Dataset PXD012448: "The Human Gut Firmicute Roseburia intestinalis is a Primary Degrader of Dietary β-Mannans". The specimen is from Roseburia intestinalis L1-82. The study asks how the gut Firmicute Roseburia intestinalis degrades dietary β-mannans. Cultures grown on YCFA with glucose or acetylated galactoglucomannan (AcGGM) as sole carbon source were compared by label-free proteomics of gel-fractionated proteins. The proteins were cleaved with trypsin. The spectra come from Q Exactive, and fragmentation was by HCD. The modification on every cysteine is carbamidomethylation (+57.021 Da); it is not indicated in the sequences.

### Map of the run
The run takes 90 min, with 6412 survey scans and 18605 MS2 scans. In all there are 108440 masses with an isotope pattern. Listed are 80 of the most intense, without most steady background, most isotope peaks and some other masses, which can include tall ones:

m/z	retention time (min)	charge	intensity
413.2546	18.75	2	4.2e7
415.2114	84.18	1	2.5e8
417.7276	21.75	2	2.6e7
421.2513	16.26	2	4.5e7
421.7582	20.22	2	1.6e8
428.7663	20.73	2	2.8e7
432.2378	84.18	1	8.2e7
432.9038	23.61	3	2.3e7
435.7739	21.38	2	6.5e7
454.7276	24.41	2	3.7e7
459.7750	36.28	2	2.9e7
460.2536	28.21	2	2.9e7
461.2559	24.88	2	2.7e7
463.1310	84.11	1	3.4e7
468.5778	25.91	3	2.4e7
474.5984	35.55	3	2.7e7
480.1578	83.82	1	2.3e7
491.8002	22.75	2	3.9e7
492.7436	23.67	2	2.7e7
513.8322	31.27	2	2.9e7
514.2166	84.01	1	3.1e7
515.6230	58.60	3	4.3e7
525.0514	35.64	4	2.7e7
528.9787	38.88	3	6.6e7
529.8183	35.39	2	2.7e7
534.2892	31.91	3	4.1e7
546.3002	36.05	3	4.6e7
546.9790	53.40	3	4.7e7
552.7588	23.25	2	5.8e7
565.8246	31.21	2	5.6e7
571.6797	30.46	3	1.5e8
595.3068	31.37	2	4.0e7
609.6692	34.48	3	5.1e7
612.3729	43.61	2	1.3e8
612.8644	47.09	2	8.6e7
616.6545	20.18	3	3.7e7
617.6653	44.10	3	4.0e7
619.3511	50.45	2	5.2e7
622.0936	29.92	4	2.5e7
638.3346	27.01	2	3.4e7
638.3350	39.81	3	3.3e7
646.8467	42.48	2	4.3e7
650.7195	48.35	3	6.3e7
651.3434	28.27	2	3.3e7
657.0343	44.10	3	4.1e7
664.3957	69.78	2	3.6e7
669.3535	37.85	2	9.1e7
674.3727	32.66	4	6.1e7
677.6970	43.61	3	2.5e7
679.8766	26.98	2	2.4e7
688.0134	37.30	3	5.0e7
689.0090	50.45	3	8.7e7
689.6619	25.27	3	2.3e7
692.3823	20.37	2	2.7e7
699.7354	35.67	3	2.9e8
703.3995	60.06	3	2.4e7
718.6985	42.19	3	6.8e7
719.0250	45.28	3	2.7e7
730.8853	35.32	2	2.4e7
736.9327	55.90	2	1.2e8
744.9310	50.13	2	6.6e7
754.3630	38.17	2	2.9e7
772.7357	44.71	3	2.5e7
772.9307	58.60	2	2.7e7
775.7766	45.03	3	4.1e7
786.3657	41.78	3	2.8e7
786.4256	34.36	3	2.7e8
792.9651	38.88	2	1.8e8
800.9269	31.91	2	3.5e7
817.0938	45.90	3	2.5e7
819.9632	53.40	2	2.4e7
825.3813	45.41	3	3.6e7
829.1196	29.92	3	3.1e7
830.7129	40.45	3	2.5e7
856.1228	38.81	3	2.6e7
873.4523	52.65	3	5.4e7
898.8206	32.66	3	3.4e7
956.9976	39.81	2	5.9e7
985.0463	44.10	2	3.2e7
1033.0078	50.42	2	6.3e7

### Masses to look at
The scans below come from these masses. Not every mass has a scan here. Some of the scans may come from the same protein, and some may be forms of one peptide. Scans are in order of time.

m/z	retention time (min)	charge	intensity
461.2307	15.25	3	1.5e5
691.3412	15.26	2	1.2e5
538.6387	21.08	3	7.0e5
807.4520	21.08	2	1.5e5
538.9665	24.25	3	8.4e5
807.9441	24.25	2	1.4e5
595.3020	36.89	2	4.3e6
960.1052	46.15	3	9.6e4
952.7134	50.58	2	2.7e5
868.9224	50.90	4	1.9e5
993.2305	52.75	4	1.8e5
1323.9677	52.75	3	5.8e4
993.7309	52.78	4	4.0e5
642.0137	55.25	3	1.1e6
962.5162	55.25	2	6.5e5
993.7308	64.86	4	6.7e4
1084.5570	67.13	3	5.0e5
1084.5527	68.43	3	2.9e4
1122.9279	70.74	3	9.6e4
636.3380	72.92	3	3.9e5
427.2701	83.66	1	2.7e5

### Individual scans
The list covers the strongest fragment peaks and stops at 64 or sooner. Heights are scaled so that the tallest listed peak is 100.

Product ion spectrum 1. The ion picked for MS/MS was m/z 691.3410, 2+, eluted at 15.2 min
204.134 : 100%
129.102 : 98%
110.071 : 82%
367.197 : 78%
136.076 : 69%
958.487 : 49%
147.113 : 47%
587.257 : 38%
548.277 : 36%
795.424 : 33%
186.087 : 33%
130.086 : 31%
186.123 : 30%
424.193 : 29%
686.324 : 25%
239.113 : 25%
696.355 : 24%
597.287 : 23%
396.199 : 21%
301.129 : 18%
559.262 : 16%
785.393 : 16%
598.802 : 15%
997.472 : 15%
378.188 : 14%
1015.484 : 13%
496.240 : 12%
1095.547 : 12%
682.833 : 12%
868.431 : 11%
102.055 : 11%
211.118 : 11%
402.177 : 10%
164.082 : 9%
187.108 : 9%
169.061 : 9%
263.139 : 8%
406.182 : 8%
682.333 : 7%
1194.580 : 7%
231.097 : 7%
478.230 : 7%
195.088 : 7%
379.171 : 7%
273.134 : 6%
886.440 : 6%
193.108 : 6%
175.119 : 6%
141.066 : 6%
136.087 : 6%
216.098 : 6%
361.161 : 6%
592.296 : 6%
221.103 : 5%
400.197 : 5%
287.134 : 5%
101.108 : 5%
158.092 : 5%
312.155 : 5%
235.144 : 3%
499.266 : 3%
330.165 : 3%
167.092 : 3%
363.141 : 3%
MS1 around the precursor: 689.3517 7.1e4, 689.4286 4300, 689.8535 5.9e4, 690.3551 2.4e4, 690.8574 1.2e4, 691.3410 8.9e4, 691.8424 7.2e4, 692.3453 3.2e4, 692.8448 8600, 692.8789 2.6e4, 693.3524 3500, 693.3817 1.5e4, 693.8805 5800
Peak assignments: 147.11 y1 | 204.13 y2 | 367.20 y3 | 496.24 y4 | 597.29 y5 | 696.36 y6 | 795.42 y7 | 958.49 y8 | 1095.55 y9 | 548.28 y9^2 | 598.80 y10^2 | 186.09 b2 | 287.13 b3 | 424.19 b4 | 587.26 b5 | 686.32 b6 | 785.39 b7 | 886.44 b8 | 1015.48 b9 | 129.10 y1-H2O | 130.09 y1-NH3 | 186.12 y2-H2O | 187.11 y2-NH3 | 478.23 y4-H2O | 169.06 b2-NH3 | 406.18 b4-H2O | 868.43 b8-H2O | 997.47 b9-H2O | 158.09 a2 | 396.20 a4 | 559.26 a5 | 682.33 precursor-H2O^2 | 682.83 precursor-NH3^2 | 211.12 internal TH-CO | 216.10 internal NT | 221.10 internal TH-H2O | 231.10 internal TE | 235.14 internal YV-CO | 239.11 internal TH | 263.14 internal YV | 273.13 internal HY-CO | 301.13 internal HY | 312.16 internal VTE-H2O | 330.17 internal VTE | 400.20 internal HYV | 402.18 internal THY | 499.27 internal HYVV | 101.11 immonium K | 102.06 immonium E | 110.07 immonium H | 136.08 immonium Y
Proposed sequence: ANTHYVVTEYGK
Match probability: 0.99

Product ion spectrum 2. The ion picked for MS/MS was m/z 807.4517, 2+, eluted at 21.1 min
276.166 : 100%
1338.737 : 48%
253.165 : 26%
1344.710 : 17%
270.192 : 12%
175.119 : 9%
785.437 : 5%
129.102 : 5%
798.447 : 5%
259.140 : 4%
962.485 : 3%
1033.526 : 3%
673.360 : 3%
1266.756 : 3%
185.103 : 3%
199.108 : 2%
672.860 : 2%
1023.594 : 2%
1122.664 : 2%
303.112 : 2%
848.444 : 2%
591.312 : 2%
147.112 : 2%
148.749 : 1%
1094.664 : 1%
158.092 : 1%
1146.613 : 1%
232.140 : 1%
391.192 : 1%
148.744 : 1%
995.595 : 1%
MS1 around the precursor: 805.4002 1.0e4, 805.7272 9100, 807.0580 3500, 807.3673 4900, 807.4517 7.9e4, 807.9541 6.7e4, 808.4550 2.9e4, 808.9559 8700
Peak assignments: 175.12 y1 | 276.17 y2 | 391.19 y3 | 591.31 y5 | 848.44 y8 | 962.49 y9 | 1033.53 y10 | 1146.61 y11 | 1344.71 y13 | 672.86 y13^2 | 270.19 b2 | 1023.59 b10 | 1122.66 b11 | 1338.74 b13 | 158.09 y1-NH3 | 259.14 y2-NH3 | 253.17 b2-NH3 | 995.60 a10 | 1094.66 a11 | 798.45 precursor-H2O^2 | 199.11 internal PT | 673.36 y13^2+i
Proposed sequence: IRPTLANGSIVTDTR
Match probability: 0.99

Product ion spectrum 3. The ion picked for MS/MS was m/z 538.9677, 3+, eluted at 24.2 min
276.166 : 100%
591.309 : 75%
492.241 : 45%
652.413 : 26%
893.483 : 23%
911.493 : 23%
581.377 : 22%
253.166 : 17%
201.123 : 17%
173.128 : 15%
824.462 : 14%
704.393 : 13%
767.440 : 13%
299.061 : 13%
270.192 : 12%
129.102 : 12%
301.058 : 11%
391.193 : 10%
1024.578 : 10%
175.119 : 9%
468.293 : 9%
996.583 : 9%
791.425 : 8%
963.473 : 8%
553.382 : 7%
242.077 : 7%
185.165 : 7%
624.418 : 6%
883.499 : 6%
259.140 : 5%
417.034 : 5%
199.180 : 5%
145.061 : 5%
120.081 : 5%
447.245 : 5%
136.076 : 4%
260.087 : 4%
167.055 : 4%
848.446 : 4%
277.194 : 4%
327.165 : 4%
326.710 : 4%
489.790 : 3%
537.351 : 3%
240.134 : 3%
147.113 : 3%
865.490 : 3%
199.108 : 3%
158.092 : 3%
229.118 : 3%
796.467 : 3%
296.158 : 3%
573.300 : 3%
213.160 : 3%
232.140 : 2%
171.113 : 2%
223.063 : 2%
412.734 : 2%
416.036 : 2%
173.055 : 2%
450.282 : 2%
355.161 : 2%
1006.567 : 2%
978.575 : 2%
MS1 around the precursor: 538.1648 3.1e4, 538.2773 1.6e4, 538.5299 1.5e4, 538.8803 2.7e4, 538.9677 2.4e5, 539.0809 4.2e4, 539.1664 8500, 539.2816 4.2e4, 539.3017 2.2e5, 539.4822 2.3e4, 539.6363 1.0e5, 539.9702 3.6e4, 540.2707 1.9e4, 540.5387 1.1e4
Against scan 2, the neutral mass is about 0.99 Da heavier. The peaks in common include scan 2's b2, y1, y2, y3, y5 and y8. Moved by the same mass: that scan's b10 to 1024.58, y9 to 963.47.
Peak assignments: 175.12 y1 | 276.17 y2 | 391.19 y3 | 492.24 y4 | 591.31 y5 | 296.16 y5^2 | 704.39 y6 | 791.43 y7 | 848.45 y8 | 963.47 y9 | 270.19 b2 | 468.29 b4 | 581.38 b5 | 652.41 b6 | 326.71 b6^2 | 767.44 b7 | 824.46 b8 | 412.73 b8^2 | 911.49 b9 | 1024.58 b10 | 158.09 y1-NH3 | 259.14 y2-NH3 | 573.30 y5-H2O | 253.17 b2-NH3 | 450.28 b4-H2O | 893.48 b9-H2O | 447.25 b9-H2O^2 | 1006.57 b10-H2O | 553.38 a5 | 624.42 a6 | 796.47 a8 | 883.50 a9 | 996.58 a10 | 145.06 internal GS | 171.11 internal PT-CO | 173.06 internal N[+0.9840]G | 173.13 internal SI-CO | 185.17 internal IV-CO | 199.11 internal PT | 201.12 internal SI | 213.16 internal IV | 242.08 internal N[+0.9840]GS-H2O | 260.09 internal N[+0.9840]GS
Proposed sequence: IRPTLAN[+0.9840]GSIVTDTR
Match probability: 0.99

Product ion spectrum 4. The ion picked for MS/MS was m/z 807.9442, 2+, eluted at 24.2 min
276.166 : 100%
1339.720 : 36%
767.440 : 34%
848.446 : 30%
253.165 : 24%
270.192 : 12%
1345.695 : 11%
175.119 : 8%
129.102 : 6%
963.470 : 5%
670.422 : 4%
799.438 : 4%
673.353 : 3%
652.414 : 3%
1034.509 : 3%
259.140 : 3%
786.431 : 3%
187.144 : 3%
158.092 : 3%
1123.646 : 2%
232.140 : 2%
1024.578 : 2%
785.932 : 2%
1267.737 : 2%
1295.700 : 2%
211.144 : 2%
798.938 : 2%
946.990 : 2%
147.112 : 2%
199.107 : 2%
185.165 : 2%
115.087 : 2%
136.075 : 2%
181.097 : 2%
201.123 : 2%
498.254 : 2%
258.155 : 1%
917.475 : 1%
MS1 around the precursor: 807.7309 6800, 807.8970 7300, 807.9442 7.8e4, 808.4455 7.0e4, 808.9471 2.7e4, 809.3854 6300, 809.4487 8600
Same neutral mass as scan 3, in a different charge state and at about the same time. Recurring here: that scan's b2, b6, b7, b10, y1, y2, y8 and y9.
Peak assignments: 175.12 y1 | 276.17 y2 | 848.45 y8 | 963.47 y9 | 1034.51 y10 | 1345.70 y13 | 673.35 y13^2 | 270.19 b2 | 652.41 b6 | 767.44 b7 | 1024.58 b10 | 1123.65 b11 | 1339.72 b13 | 158.09 y1-NH3 | 258.16 y2-H2O | 259.14 y2-NH3 | 253.17 b2-NH3 | 798.94 precursor-H2O^2 | 181.10 internal PT-H2O | 199.11 internal PT | 201.12 internal SI | 498.25 internal PTLAN[+0.9840]
Proposed sequence: IRPTLAN[+0.9840]GSIVTDTR
Match probability: 0.99

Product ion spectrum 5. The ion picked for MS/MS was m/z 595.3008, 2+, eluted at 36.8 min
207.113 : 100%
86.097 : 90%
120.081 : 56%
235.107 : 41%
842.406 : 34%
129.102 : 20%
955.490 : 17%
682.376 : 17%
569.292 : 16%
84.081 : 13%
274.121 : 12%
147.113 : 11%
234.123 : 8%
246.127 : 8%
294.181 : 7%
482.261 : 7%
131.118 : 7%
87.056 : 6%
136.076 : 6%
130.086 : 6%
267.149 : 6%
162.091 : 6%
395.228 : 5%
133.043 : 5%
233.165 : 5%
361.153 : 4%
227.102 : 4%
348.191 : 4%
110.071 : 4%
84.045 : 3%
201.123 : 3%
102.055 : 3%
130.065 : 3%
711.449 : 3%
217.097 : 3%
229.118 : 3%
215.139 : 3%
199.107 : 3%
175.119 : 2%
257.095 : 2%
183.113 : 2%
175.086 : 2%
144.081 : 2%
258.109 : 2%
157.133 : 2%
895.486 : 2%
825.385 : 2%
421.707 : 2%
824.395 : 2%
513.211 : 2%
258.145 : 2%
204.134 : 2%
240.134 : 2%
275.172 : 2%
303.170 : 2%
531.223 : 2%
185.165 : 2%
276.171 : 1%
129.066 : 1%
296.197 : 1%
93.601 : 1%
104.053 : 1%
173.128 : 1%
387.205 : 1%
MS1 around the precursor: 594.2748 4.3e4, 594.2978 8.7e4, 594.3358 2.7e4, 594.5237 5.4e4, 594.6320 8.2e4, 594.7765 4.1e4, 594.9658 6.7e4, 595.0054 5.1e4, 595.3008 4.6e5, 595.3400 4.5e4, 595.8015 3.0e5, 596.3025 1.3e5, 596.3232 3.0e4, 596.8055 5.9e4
Peak assignments: 147.11 y1 | 294.18 y2 | 395.23 y3 | 482.26 y4 | 569.29 y5 | 682.38 y6 | 842.41 y7 | 421.71 y7^2 | 955.49 y8 | 235.11 b2 | 348.19 b3 | 129.10 y1-H2O | 130.09 y1-NH3 | 276.17 y2-H2O | 824.40 y7-H2O | 825.39 y7-NH3 | 217.10 b2-H2O | 207.11 a2 | 173.13 internal LS-CO | 183.11 internal LS-H2O | 201.12 internal LS | 246.13 internal IC-CO | 274.12 internal IC | 361.15 internal CLS | 387.21 internal ICL | 84.08 immonium K-NH3 | 86.10 immonium L/I | 120.08 immonium F | 133.04 immonium C(cam)
Proposed sequence: SFICLSSTFK
Match probability: 0.99

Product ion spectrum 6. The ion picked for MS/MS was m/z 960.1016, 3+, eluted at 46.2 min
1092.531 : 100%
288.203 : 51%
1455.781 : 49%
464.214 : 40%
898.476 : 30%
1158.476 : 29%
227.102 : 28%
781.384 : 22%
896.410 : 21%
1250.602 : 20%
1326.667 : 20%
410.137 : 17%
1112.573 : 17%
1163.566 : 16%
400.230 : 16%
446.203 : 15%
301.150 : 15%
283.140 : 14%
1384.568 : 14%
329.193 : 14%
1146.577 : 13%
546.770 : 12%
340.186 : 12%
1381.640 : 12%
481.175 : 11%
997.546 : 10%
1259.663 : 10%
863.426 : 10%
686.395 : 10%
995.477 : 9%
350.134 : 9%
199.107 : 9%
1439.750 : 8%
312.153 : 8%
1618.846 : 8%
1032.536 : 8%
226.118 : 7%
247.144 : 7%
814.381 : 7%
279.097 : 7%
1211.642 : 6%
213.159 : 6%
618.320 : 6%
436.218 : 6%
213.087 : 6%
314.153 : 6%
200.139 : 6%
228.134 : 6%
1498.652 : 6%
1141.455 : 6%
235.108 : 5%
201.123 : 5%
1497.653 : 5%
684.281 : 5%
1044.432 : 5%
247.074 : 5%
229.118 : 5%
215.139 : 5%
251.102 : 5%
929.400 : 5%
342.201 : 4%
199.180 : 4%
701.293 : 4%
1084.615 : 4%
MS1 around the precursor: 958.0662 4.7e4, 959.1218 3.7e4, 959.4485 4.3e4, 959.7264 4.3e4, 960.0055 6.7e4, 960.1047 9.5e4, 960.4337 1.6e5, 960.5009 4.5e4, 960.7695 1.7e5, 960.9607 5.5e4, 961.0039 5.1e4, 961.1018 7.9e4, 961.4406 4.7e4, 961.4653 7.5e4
Peak assignments: 288.20 y2 | 618.32 y5 | 781.38 y6 | 896.41 y7 | 995.48 y8 | 1092.53 y9 | 546.77 y9^2 | 1163.57 y10 | 1250.60 y11 | 1381.64 y12 | 701.29 b5 | 814.38 b6 | 929.40 b7 | 1044.43 b8 | 1158.48 b9 | 1384.57 b11 | 1497.65 b12 | 301.15 y5-NH3^2 | 1141.46 b9-NH3 | 199.11 internal PE-CO | 201.12 internal LD-CO | 227.10 internal PE | 229.12 internal LD | 251.10 internal YD-CO | 279.10 internal YD | 312.15 internal PVD | 340.19 internal PEL | 1498.65 b12+i
Proposed sequence: KMYDYLDDNPELMSAPVDYTNDIR
Match probability: 0.99
Likely also present: MDYAIDVDVPDANIVNR, charge 2, m/z 960.46; its peaks: 247.07 b2 | 410.14 b3 | 481.18 b4 | 686.40 y6 | 898.48 y8 | 997.55 y9 | 1112.57 y10 | 1211.64 y11 | 1326.67 y12 | 1439.75 y13

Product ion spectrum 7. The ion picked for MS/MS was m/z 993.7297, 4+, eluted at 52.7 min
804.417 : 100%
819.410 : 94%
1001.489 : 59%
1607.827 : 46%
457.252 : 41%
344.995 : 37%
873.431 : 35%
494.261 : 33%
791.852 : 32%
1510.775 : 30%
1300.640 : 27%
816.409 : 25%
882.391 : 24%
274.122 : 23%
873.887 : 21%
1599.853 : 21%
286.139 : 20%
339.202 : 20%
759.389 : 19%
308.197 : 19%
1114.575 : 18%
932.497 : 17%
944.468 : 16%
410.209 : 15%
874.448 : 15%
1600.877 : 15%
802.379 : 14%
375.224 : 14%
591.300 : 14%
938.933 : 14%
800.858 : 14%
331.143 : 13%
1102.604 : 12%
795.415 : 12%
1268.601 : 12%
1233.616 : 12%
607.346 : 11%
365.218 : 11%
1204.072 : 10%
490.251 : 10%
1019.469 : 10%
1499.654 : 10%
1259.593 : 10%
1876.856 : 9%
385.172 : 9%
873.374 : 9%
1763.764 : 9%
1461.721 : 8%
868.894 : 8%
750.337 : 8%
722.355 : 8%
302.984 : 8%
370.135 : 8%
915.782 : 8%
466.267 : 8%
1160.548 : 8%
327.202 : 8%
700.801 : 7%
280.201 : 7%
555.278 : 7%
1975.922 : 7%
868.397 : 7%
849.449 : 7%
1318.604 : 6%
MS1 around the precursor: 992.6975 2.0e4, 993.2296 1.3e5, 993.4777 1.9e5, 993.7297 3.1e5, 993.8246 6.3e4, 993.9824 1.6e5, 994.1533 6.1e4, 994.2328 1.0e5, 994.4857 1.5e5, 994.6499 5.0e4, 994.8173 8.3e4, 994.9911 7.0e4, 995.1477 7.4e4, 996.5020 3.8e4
Peak assignments: 375.22 y3 | 490.25 y4 | 591.30 y5 | 759.39 y7 | 816.41 y8 | 873.43 y9 | 944.47 y10 | 1001.49 y11 | 1114.58 y12 | 1300.64 y14 | 1510.78 y16 | 1607.83 y17 | 804.42 y17^2 | 274.12 b2 | 331.14 b3 | 700.80 b13^2 | 1499.65 b14 | 750.34 b14^2 | 800.86 b15^2 | 1763.76 b16 | 882.39 b16^2 | 1876.86 b17 | 938.93 b17^2 | 1975.92 b18 | 795.42 y17-H2O^2 | 791.85 b15-H2O^2 | 286.14 internal VEG | 308.20 internal PPI | 365.22 internal PPIG | 385.17 internal PATD | 494.26 internal PPIGE | 607.35 internal PPIGEL
Proposed sequence: CLGGTECGIHISDVTYIVEGSNPPIGELGAGGPATDIDK via the M+2 peak
Match probability: 0.85
Close rivals: CLGGTECGIHISDVTYIVEGSN[+0.9840]PPIGELGAGGPATDIDK via the M+1 peak [0.10]
The 1 Da shift has two readings: isotope or deamidation.

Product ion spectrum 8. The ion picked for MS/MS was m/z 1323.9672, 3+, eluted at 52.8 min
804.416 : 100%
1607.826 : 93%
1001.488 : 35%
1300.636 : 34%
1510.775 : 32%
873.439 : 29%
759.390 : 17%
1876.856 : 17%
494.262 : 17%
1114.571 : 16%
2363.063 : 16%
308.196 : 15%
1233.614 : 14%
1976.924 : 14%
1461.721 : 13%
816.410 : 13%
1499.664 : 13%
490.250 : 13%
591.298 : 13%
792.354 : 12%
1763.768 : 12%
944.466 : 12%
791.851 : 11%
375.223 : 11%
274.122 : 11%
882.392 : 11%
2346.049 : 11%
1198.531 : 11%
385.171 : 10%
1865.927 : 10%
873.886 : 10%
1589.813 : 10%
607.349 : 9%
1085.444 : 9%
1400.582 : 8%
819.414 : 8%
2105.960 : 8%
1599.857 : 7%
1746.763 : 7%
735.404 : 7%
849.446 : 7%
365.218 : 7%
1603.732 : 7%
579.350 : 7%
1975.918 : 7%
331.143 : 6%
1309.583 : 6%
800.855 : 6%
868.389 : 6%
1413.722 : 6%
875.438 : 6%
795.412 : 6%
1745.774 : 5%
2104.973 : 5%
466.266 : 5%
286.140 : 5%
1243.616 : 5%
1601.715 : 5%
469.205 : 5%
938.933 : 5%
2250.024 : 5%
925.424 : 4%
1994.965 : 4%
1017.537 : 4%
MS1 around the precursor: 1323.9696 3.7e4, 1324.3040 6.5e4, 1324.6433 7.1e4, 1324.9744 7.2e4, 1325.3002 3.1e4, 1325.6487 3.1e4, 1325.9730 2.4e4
Peak assignments: 375.22 y3 | 490.25 y4 | 591.30 y5 | 759.39 y7 | 816.41 y8 | 944.47 y10 | 1001.49 y11 | 1114.57 y12 | 1243.62 y13 | 1300.64 y14 | 1413.72 y15 | 1510.78 y16 | 1607.83 y17 | 804.42 y17^2 | 1865.93 y20 | 1994.97 y21 | 274.12 b2 | 331.14 b3 | 1085.44 b10 | 1198.53 b11 | 1400.58 b13 | 1499.66 b14 | 800.86 b15^2 | 1763.77 b16 | 882.39 b16^2 | 1876.86 b17 | 938.93 b17^2 | 1975.92 b18 | 2104.97 b19 | 2363.06 b22 | 1589.81 y17-H2O | 795.41 y17-H2O^2 | 791.85 b15-H2O^2 | 1745.77 b16-H2O | 2346.05 b22-NH3 | 286.14 internal VEG | 308.20 internal PPI | 365.22 internal PPIG | 385.17 internal PATD | 494.26 internal PPIGE | 792.35 b15-H2O^2+i | 1746.76 b16-H2O+i | 1976.92 b18+i | 2105.96 b19+i
Proposed sequence: CLGGTECGIHISDVTYIVEGSNPPIGELGAGGPATDIDK
Match probability: 0.99

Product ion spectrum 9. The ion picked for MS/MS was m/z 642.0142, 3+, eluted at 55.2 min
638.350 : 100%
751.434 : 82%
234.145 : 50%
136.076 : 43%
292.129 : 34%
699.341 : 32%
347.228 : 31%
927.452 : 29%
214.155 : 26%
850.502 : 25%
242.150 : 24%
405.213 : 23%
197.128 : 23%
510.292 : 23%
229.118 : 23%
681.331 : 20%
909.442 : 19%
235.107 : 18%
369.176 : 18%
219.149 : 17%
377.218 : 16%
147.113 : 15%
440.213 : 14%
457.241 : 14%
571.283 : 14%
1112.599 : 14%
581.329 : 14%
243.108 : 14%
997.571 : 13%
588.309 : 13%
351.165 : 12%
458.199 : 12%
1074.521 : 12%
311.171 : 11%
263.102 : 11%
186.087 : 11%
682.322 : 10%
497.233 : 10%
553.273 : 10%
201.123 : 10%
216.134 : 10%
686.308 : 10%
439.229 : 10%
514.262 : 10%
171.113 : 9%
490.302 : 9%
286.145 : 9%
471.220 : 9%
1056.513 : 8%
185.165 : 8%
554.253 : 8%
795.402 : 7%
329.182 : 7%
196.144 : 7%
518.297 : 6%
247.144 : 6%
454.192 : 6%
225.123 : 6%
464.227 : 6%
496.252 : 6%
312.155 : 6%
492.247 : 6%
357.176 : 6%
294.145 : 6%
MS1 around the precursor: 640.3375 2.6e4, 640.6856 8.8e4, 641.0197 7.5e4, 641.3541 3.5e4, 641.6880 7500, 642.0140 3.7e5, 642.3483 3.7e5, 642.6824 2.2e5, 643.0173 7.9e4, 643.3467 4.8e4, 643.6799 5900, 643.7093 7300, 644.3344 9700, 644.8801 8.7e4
Peak assignments: 147.11 y1 | 234.15 y2 | 347.23 y3 | 510.29 y4 | 581.33 y5 | 638.35 y6 | 751.43 y7 | 850.50 y8 | 997.57 y9 | 1112.60 y10 | 242.15 b2 | 329.18 b3 | 457.24 b5 | 514.26 b6 | 571.28 b7 | 699.34 b8 | 927.45 b10 | 1074.52 b11 | 216.13 y2-H2O | 225.12 b2-NH3 | 311.17 b3-H2O | 312.16 b3-NH3 | 369.18 b4-NH3 | 439.23 b5-H2O | 440.21 b5-NH3 | 496.25 b6-H2O | 497.23 b6-NH3 | 553.27 b7-H2O | 554.25 b7-NH3 | 681.33 b8-H2O | 795.40 b9-NH3 | 909.44 b10-H2O | 1056.51 b11-H2O | 214.16 a2 | 171.11 internal LG | 186.09 internal GQ | 201.12 internal IS | 219.15 internal FV-CO | 229.12 internal LD | 235.11 internal AY | 243.11 internal GGQ | 247.14 internal FV | 263.10 internal DF | 292.13 internal GAY | 357.18 internal QLD | 405.21 internal LGAY | 136.08 immonium Y
Proposed sequence: QISGAGGQLDFVLGAYLSK
Match probability: 0.99

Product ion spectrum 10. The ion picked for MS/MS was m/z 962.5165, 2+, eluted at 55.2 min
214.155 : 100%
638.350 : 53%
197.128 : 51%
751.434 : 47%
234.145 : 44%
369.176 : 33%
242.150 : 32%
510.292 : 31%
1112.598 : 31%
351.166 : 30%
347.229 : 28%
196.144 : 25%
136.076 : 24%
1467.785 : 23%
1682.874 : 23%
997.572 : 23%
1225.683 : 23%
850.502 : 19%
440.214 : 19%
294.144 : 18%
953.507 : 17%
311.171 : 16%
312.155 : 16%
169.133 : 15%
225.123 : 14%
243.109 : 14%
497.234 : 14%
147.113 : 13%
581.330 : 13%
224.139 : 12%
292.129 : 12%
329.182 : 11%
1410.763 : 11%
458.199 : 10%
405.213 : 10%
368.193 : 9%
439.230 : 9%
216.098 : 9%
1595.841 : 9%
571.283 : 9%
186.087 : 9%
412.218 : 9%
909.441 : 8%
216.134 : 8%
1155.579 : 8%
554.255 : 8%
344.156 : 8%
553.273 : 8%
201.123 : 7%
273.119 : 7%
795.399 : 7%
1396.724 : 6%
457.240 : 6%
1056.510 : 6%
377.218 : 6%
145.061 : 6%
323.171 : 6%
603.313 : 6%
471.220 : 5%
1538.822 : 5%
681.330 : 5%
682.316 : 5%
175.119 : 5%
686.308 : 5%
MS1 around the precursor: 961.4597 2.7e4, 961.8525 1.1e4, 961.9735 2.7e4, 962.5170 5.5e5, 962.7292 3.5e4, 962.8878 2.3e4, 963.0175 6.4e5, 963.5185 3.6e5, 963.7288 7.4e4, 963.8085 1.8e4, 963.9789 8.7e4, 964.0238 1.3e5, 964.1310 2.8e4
Same neutral mass as scan 9, in a different charge state and at about the same time. Recurring here: that scan's y3, y4, y5, y6, y7, y8, y9 and y10.
Peak assignments: 147.11 y1 | 234.15 y2 | 347.23 y3 | 510.29 y4 | 581.33 y5 | 638.35 y6 | 751.43 y7 | 850.50 y8 | 997.57 y9 | 1112.60 y10 | 1225.68 y11 | 1410.76 y13 | 1467.79 y14 | 1538.82 y15 | 1595.84 y16 | 1682.87 y17 | 242.15 b2 | 329.18 b3 | 457.24 b5 | 571.28 b7 | 216.13 y2-H2O | 224.14 b2-H2O | 225.12 b2-NH3 | 311.17 b3-H2O | 312.16 b3-NH3 | 368.19 b4-H2O | 369.18 b4-NH3 | 439.23 b5-H2O | 440.21 b5-NH3 | 497.23 b6-NH3 | 553.27 b7-H2O | 554.26 b7-NH3 | 681.33 b8-H2O | 682.32 b8-NH3 | 795.40 b9-NH3 | 909.44 b10-H2O | 1056.51 b11-H2O | 1155.58 b12-H2O | 1396.72 b15-H2O | 214.16 a2 | 953.51 precursor-H2O^2 | 145.06 internal SG | 186.09 internal GQ | 201.12 internal IS | 216.10 internal SGA | 243.11 internal GGQ | 273.12 internal SGAG | 292.13 internal GAY | 405.21 internal LGAY | 136.08 immonium Y
Proposed sequence: QISGAGGQLDFVLGAYLSK
Match probability: 0.99

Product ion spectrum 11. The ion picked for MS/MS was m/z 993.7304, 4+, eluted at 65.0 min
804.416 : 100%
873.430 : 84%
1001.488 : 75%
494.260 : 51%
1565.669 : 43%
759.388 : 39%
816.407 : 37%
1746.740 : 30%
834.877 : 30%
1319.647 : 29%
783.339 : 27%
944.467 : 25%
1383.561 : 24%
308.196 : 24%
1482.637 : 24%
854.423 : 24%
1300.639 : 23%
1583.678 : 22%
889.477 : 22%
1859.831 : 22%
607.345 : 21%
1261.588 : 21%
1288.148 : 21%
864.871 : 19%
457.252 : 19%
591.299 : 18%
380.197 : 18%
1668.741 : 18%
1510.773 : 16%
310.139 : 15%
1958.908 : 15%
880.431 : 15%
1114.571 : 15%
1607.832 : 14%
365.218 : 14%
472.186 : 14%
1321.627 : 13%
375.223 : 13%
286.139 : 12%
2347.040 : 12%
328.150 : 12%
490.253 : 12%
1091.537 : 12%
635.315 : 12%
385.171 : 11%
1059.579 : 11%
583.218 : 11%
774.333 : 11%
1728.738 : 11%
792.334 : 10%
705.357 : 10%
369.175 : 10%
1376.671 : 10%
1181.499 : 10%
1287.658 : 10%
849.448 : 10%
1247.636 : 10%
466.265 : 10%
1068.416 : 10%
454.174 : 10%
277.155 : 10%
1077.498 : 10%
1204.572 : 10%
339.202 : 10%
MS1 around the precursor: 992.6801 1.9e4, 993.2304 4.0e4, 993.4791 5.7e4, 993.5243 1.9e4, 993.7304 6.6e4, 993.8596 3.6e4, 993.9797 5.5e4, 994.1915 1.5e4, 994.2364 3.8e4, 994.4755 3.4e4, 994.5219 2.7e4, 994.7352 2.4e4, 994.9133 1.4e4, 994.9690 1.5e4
Peak assignments: 375.22 y3 | 490.25 y4 | 591.30 y5 | 759.39 y7 | 380.20 y7^2 | 816.41 y8 | 873.43 y9 | 944.47 y10 | 1001.49 y11 | 1114.57 y12 | 1300.64 y14 | 1510.77 y16 | 1607.83 y17 | 804.42 y17^2 | 286.14 internal VEG | 308.20 internal PPI | 365.22 internal PPIG | 385.17 internal PATD | 494.26 internal PPIGE | 607.35 internal PPIGEL
Proposed sequence: CLGGTECGIHISDVTYIVEGSNPPIGELGAGGPATDIDK via the M+2 peak
Match probability: 0.80
Close rivals: CLGGTECGIHISDVTYIVEGSN[+0.9840]PPIGELGAGGPATDIDK via the M+1 peak [0.05]
The 1 Da shift has two readings: isotope or deamidation.

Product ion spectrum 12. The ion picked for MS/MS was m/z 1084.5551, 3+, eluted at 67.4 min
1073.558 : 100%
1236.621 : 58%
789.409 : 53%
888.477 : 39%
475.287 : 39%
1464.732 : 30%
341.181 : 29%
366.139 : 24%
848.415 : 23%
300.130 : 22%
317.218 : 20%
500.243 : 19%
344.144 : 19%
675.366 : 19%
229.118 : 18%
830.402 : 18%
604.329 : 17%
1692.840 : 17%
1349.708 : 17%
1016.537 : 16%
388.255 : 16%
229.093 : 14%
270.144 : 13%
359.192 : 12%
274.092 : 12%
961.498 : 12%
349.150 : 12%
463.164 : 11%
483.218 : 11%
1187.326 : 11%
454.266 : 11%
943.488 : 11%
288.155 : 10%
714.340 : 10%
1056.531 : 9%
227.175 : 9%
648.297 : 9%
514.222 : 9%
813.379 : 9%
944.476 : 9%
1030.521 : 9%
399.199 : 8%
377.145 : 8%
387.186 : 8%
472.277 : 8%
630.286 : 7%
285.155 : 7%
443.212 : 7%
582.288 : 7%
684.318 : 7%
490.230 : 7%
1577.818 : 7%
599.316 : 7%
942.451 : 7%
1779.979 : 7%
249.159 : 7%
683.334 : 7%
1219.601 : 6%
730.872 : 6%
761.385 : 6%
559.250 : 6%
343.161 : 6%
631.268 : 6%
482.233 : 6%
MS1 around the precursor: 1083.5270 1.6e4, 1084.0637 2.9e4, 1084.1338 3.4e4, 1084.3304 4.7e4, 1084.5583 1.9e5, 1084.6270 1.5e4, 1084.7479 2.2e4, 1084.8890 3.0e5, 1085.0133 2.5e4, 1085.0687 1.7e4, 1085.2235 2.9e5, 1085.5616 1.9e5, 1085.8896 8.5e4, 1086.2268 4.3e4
Peak assignments: 317.22 y3 | 388.26 y4 | 475.29 y5 | 604.33 y6 | 675.37 y7 | 789.41 y8 | 888.48 y9 | 1016.54 y10 | 1073.56 y11 | 1236.62 y12 | 1349.71 y13 | 1464.73 y14 | 1577.82 y15 | 1692.84 y16 | 288.16 b3 | 359.19 b4 | 472.28 b5 | 848.42 b8 | 961.50 b9 | 1056.53 y11-NH3 | 1219.60 y12-NH3 | 270.14 b3-H2O | 341.18 b4-H2O | 454.27 b5-H2O | 683.33 b7-H2O | 684.32 b7-NH3 | 830.40 b8-H2O | 943.49 b9-H2O | 944.48 b9-NH3 | 1030.52 b10-H2O | 229.09 internal NN | 229.12 internal LD | 285.16 internal NAV | 300.13 internal NNA | 343.16 internal LDN | 344.14 internal DID | 349.15 internal YGQ | 377.15 internal DNF | 387.19 internal SALD | 399.20 internal NNAV | 443.21 internal VDID | 490.23 internal LDNF
Proposed sequence: SISALDNFISINNAVDIDLYGQVNAESAGIK
Match probability: 0.99

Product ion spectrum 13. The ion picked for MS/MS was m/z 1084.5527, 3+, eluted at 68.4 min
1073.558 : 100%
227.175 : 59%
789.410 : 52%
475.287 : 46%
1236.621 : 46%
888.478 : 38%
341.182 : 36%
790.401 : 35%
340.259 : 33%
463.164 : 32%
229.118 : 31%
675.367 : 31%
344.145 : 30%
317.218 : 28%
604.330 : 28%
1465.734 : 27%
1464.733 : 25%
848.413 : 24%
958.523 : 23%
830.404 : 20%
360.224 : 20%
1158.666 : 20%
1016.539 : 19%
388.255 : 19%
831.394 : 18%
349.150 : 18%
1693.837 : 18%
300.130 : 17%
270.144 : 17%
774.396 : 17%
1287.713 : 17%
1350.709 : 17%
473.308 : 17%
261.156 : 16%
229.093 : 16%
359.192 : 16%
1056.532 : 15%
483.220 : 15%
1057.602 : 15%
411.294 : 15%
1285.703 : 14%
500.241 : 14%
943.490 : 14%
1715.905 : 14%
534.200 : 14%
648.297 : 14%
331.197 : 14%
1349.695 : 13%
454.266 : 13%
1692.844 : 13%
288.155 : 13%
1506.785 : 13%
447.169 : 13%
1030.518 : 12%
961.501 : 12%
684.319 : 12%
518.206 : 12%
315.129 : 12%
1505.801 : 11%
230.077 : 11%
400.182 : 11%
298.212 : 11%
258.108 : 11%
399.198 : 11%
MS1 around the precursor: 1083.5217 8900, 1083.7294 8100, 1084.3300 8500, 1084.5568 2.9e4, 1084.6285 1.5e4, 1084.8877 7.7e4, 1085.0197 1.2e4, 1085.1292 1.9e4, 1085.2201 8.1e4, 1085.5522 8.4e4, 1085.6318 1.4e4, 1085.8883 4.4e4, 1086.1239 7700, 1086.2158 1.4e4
Same precursor as scan 12. Shared peaks include scan 12's y8, y9, y10, y11, y12, y13, y14 and y16.
Peak assignments: 317.22 y3 | 388.26 y4 | 475.29 y5 | 604.33 y6 | 675.37 y7 | 789.41 y8 | 888.48 y9 | 1016.54 y10 | 1073.56 y11 | 1236.62 y12 | 1349.70 y13 | 1464.73 y14 | 1692.84 y16 | 288.16 b3 | 359.19 b4 | 848.41 b8 | 961.50 b9 | 1056.53 y11-NH3 | 270.14 b3-H2O | 341.18 b4-H2O | 454.27 b5-H2O | 684.32 b7-NH3 | 830.40 b8-H2O | 831.39 b8-NH3 | 943.49 b9-H2O | 1030.52 b10-H2O | 229.09 internal NN | 229.12 internal LD | 230.08 internal DN | 300.13 internal NNA | 315.13 internal NAE | 344.15 internal DID | 349.15 internal YGQ | 399.20 internal NNAV | 400.18 internal NAVD | 1350.71 y13+i | 1465.73 y14+i | 1693.84 y16+i
Proposed sequence: SISALDNFISINNAVDIDLYGQVNAESAGIK
Match probability: 0.99
Likely also present: QMFGAEGYEVVAINDLTSPK, charge 2, m/z 1085.03; its peaks: 331.20 y3 | 774.40 y7 | 958.52 y9 | 1285.70 y12

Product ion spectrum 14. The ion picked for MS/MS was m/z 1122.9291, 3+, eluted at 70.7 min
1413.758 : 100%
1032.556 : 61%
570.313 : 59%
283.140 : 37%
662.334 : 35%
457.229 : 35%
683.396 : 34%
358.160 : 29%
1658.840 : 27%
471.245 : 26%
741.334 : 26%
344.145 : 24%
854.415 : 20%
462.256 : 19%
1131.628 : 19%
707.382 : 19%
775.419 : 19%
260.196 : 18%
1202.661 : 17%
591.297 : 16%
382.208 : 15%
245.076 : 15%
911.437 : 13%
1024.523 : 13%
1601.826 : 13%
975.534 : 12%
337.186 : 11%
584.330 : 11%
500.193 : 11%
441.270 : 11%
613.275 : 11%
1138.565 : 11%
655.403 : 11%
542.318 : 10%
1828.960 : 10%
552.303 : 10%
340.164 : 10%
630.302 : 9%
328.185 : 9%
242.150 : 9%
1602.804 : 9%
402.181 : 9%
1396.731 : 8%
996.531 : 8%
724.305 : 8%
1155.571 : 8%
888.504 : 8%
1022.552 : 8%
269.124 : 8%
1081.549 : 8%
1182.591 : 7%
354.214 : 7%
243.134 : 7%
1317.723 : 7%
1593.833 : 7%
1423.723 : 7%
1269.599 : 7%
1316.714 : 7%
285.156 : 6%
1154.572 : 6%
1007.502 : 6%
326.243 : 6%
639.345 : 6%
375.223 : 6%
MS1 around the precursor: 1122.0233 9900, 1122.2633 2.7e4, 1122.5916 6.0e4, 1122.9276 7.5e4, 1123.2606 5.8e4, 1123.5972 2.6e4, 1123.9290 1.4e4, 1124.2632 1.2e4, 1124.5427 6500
Peak assignments: 260.20 y2 | 375.22 y3 | 462.26 y4 | 591.30 y5 | 662.33 y6 | 775.42 y7 | 888.50 y8 | 975.53 y9 | 1032.56 y10 | 1131.63 y11 | 1202.66 y12 | 1316.71 y13 | 1413.76 y14 | 707.38 y14^2 | 1601.83 y16 | 1658.84 y17 | 1828.96 y19 | 326.24 b3 | 441.27 b4 | 570.31 b5 | 683.40 b6 | 1022.55 b10 | 1182.59 b11 | 1423.72 b13 | 1593.83 b15 | 1396.73 y14-NH3 | 552.30 b5-H2O | 542.32 a5 | 655.40 a6 | 242.15 internal LQ | 243.13 internal EI | 245.08 internal DE | 269.12 internal PNG | 283.14 internal PNA | 285.16 internal NAV | 328.19 internal IVD | 340.16 internal PNGA | 344.15 internal VDE | 358.16 internal DEI | 382.21 internal IPNG | 402.18 internal CLQ | 457.23 internal IVDE | 500.19 internal PNGAC | 613.28 internal PNGACL | 1317.72 y13+i
Proposed sequence: LIVDEIPNGACLQLGIGGMPNAVGSLIAESDLK via the M+2 peak
Match probability: 0.99

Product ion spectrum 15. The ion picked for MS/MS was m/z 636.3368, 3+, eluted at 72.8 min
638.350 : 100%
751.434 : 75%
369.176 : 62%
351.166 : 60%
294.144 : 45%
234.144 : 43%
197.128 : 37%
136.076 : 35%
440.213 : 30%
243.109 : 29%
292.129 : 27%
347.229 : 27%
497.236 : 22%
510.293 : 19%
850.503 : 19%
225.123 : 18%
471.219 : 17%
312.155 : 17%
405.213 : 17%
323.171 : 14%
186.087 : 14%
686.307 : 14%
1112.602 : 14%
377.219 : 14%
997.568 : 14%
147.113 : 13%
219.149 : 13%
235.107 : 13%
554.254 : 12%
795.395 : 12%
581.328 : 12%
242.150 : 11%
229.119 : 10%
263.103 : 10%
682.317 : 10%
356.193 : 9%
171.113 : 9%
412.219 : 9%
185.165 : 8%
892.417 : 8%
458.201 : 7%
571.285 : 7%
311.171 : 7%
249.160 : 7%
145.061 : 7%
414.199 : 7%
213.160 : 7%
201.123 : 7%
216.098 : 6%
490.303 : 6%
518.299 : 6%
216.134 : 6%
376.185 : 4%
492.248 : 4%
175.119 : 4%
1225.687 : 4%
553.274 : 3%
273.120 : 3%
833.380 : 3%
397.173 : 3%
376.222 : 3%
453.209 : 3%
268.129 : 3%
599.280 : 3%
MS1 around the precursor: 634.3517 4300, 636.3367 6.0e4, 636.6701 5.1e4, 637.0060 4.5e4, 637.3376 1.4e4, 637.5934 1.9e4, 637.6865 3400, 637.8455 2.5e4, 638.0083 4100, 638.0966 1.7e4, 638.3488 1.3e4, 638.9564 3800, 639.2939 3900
Compared with scan 10, this peptide measures about 17.03 Da lighter. Shared peaks include scan 10's y4, y5, y6, y7, y8, y9, y10 and y11. Moved by the same mass: scan 10's b2 to 225.12, b3 to 312.16, b5 to 440.21, b7 to 554.25.
Peak assignments: 147.11 y1 | 234.14 y2 | 347.23 y3 | 510.29 y4 | 581.33 y5 | 638.35 y6 | 751.43 y7 | 376.22 y7^2 | 850.50 y8 | 997.57 y9 | 1112.60 y10 | 1225.69 y11 | 225.12 b2 | 312.16 b3 | 369.18 b4 | 440.21 b5 | 497.24 b6 | 554.25 b7 | 682.32 b8 | 795.40 b9 | 216.13 y2-H2O | 294.14 b3-H2O | 351.17 b4-H2O | 892.42 b10-H2O | 197.13 a2 | 412.22 a5 | 145.06 internal SG | 171.11 internal LG | 185.17 internal VL-CO | 186.09 internal GQ | 201.12 internal IS | 213.16 internal VL | 216.10 internal SGA | 229.12 internal LD | 235.11 internal AY | 242.15 internal QL | 243.11 internal GGQ | 263.10 internal DF | 273.12 internal SGAG | 292.13 internal GAY | 356.19 internal GGQL | 376.19 internal LDF | 405.21 internal LGAY | 414.20 internal GQLD | 136.08 immonium Y
Proposed sequence: [-17.0265]-QISGAGGQLDFVLGAYLSK
Match probability: 0.99

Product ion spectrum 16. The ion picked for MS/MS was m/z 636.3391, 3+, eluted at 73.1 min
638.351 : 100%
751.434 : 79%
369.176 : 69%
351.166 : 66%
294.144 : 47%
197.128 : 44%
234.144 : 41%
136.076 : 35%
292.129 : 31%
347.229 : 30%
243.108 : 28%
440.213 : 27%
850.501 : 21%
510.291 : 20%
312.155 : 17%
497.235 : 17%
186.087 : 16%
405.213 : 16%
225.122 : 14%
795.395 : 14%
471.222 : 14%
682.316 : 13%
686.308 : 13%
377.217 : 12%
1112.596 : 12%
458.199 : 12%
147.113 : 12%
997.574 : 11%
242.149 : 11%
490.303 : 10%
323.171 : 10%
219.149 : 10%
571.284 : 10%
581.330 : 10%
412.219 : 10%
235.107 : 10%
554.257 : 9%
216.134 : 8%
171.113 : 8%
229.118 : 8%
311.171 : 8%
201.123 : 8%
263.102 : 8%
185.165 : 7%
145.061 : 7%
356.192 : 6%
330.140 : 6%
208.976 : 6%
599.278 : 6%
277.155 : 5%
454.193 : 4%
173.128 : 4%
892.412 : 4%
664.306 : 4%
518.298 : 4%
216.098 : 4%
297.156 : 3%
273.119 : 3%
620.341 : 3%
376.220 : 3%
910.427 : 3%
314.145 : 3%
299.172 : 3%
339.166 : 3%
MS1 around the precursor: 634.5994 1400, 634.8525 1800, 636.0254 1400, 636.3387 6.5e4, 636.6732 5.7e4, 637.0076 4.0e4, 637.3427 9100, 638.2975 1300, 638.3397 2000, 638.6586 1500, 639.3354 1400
Same precursor as scan 15 and at about the same time. Shared peaks include that scan's y4, y5, y6, y7, y7^2, y8, y9 and y10.
Peak assignments: 147.11 y1 | 234.14 y2 | 347.23 y3 | 510.29 y4 | 581.33 y5 | 638.35 y6 | 751.43 y7 | 376.22 y7^2 | 850.50 y8 | 997.57 y9 | 1112.60 y10 | 225.12 b2 | 312.16 b3 | 369.18 b4 | 440.21 b5 | 497.24 b6 | 554.26 b7 | 682.32 b8 | 795.40 b9 | 910.43 b10 | 216.13 y2-H2O | 620.34 y6-H2O | 294.14 b3-H2O | 351.17 b4-H2O | 664.31 b8-H2O | 892.41 b10-H2O | 197.13 a2 | 412.22 a5 | 145.06 internal SG | 171.11 internal LG | 173.13 internal IS-CO | 186.09 internal GQ | 201.12 internal IS | 216.10 internal SGA | 229.12 internal LD | 235.11 internal AY | 242.15 internal QL | 243.11 internal GGQ | 263.10 internal DF | 273.12 internal SGAG | 277.16 internal YL | 292.13 internal GAY | 299.17 internal GQL | 314.15 internal AGGQ | 356.19 internal GGQL | 405.21 internal LGAY | 136.08 immonium Y
Proposed sequence: [-17.0265]-QISGAGGQLDFVLGAYLSK
Match probability: 0.99

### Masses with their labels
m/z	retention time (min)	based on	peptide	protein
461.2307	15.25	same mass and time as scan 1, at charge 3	ANTHYVVTEYGK	Butyryl-CoA:acetate CoA-transferase (C7GB37)
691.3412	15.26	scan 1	ANTHYVVTEYGK	Butyryl-CoA:acetate CoA-transferase (C7GB37)
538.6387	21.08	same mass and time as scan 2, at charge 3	IRPTLANGSIVTDTR	Butyryl-CoA:acetate CoA-transferase (C7GB37)
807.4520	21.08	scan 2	IRPTLANGSIVTDTR	Butyryl-CoA:acetate CoA-transferase (C7GB37)
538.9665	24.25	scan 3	IRPTLAN[+0.9840]GSIVTDTR	Butyryl-CoA:acetate CoA-transferase (C7GB37)
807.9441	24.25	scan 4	IRPTLAN[+0.9840]GSIVTDTR	Butyryl-CoA:acetate CoA-transferase (C7GB37)
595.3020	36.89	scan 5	SFICLSSTFK	Butyryl-CoA:acetate CoA-transferase (C7GB37)
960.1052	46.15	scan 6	KMYDYLDDNPELMSAPVDYTNDIR	Butyryl-CoA:acetate CoA-transferase (C7GB37)
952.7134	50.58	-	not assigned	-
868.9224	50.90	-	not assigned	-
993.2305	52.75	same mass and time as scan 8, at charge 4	CLGGTECGIHISDVTYIVEGSNPPIGELGAGGPATDIDK	Butyryl-CoA:acetate CoA-transferase (C7GB37)
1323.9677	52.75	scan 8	CLGGTECGIHISDVTYIVEGSNPPIGELGAGGPATDIDK	Butyryl-CoA:acetate CoA-transferase (C7GB37)
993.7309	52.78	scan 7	CLGGTECGIHISDVTYIVEGSNPPIGELGAGGPATDIDK via the M+2 peak	Butyryl-CoA:acetate CoA-transferase (C7GB37)
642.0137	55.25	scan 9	QISGAGGQLDFVLGAYLSK	Butyryl-CoA:acetate CoA-transferase (C7GB37)
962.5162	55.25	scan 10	QISGAGGQLDFVLGAYLSK	Butyryl-CoA:acetate CoA-transferase (C7GB37)
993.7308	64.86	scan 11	CLGGTECGIHISDVTYIVEGSNPPIGELGAGGPATDIDK via the M+2 peak (uncertain)	Butyryl-CoA:acetate CoA-transferase (C7GB37)
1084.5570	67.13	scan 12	SISALDNFISINNAVDIDLYGQVNAESAGIK	Butyryl-CoA:acetate CoA-transferase (C7GB37)
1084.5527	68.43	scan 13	SISALDNFISINNAVDIDLYGQVNAESAGIK	Butyryl-CoA:acetate CoA-transferase (C7GB37)
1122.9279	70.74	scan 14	LIVDEIPNGACLQLGIGGMPNAVGSLIAESDLK via the M+2 peak	Butyryl-CoA:acetate CoA-transferase (C7GB37)
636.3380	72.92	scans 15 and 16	[-17.0265]-QISGAGGQLDFVLGAYLSK	Butyryl-CoA:acetate CoA-transferase (C7GB37)
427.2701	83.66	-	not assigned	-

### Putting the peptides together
- Scans 1, 2, 3, 4, 5, 6, 7, 8, 9, 10, 11, 12, 13, 14, 15 and 16: 8 peptides of Butyryl-CoA:acetate CoA-transferase (ROSINTL182_07121, C7GB37). These scans cover residues 174-212, 217-249, 293-366, 370-379 and 389-415 of its 458 residues.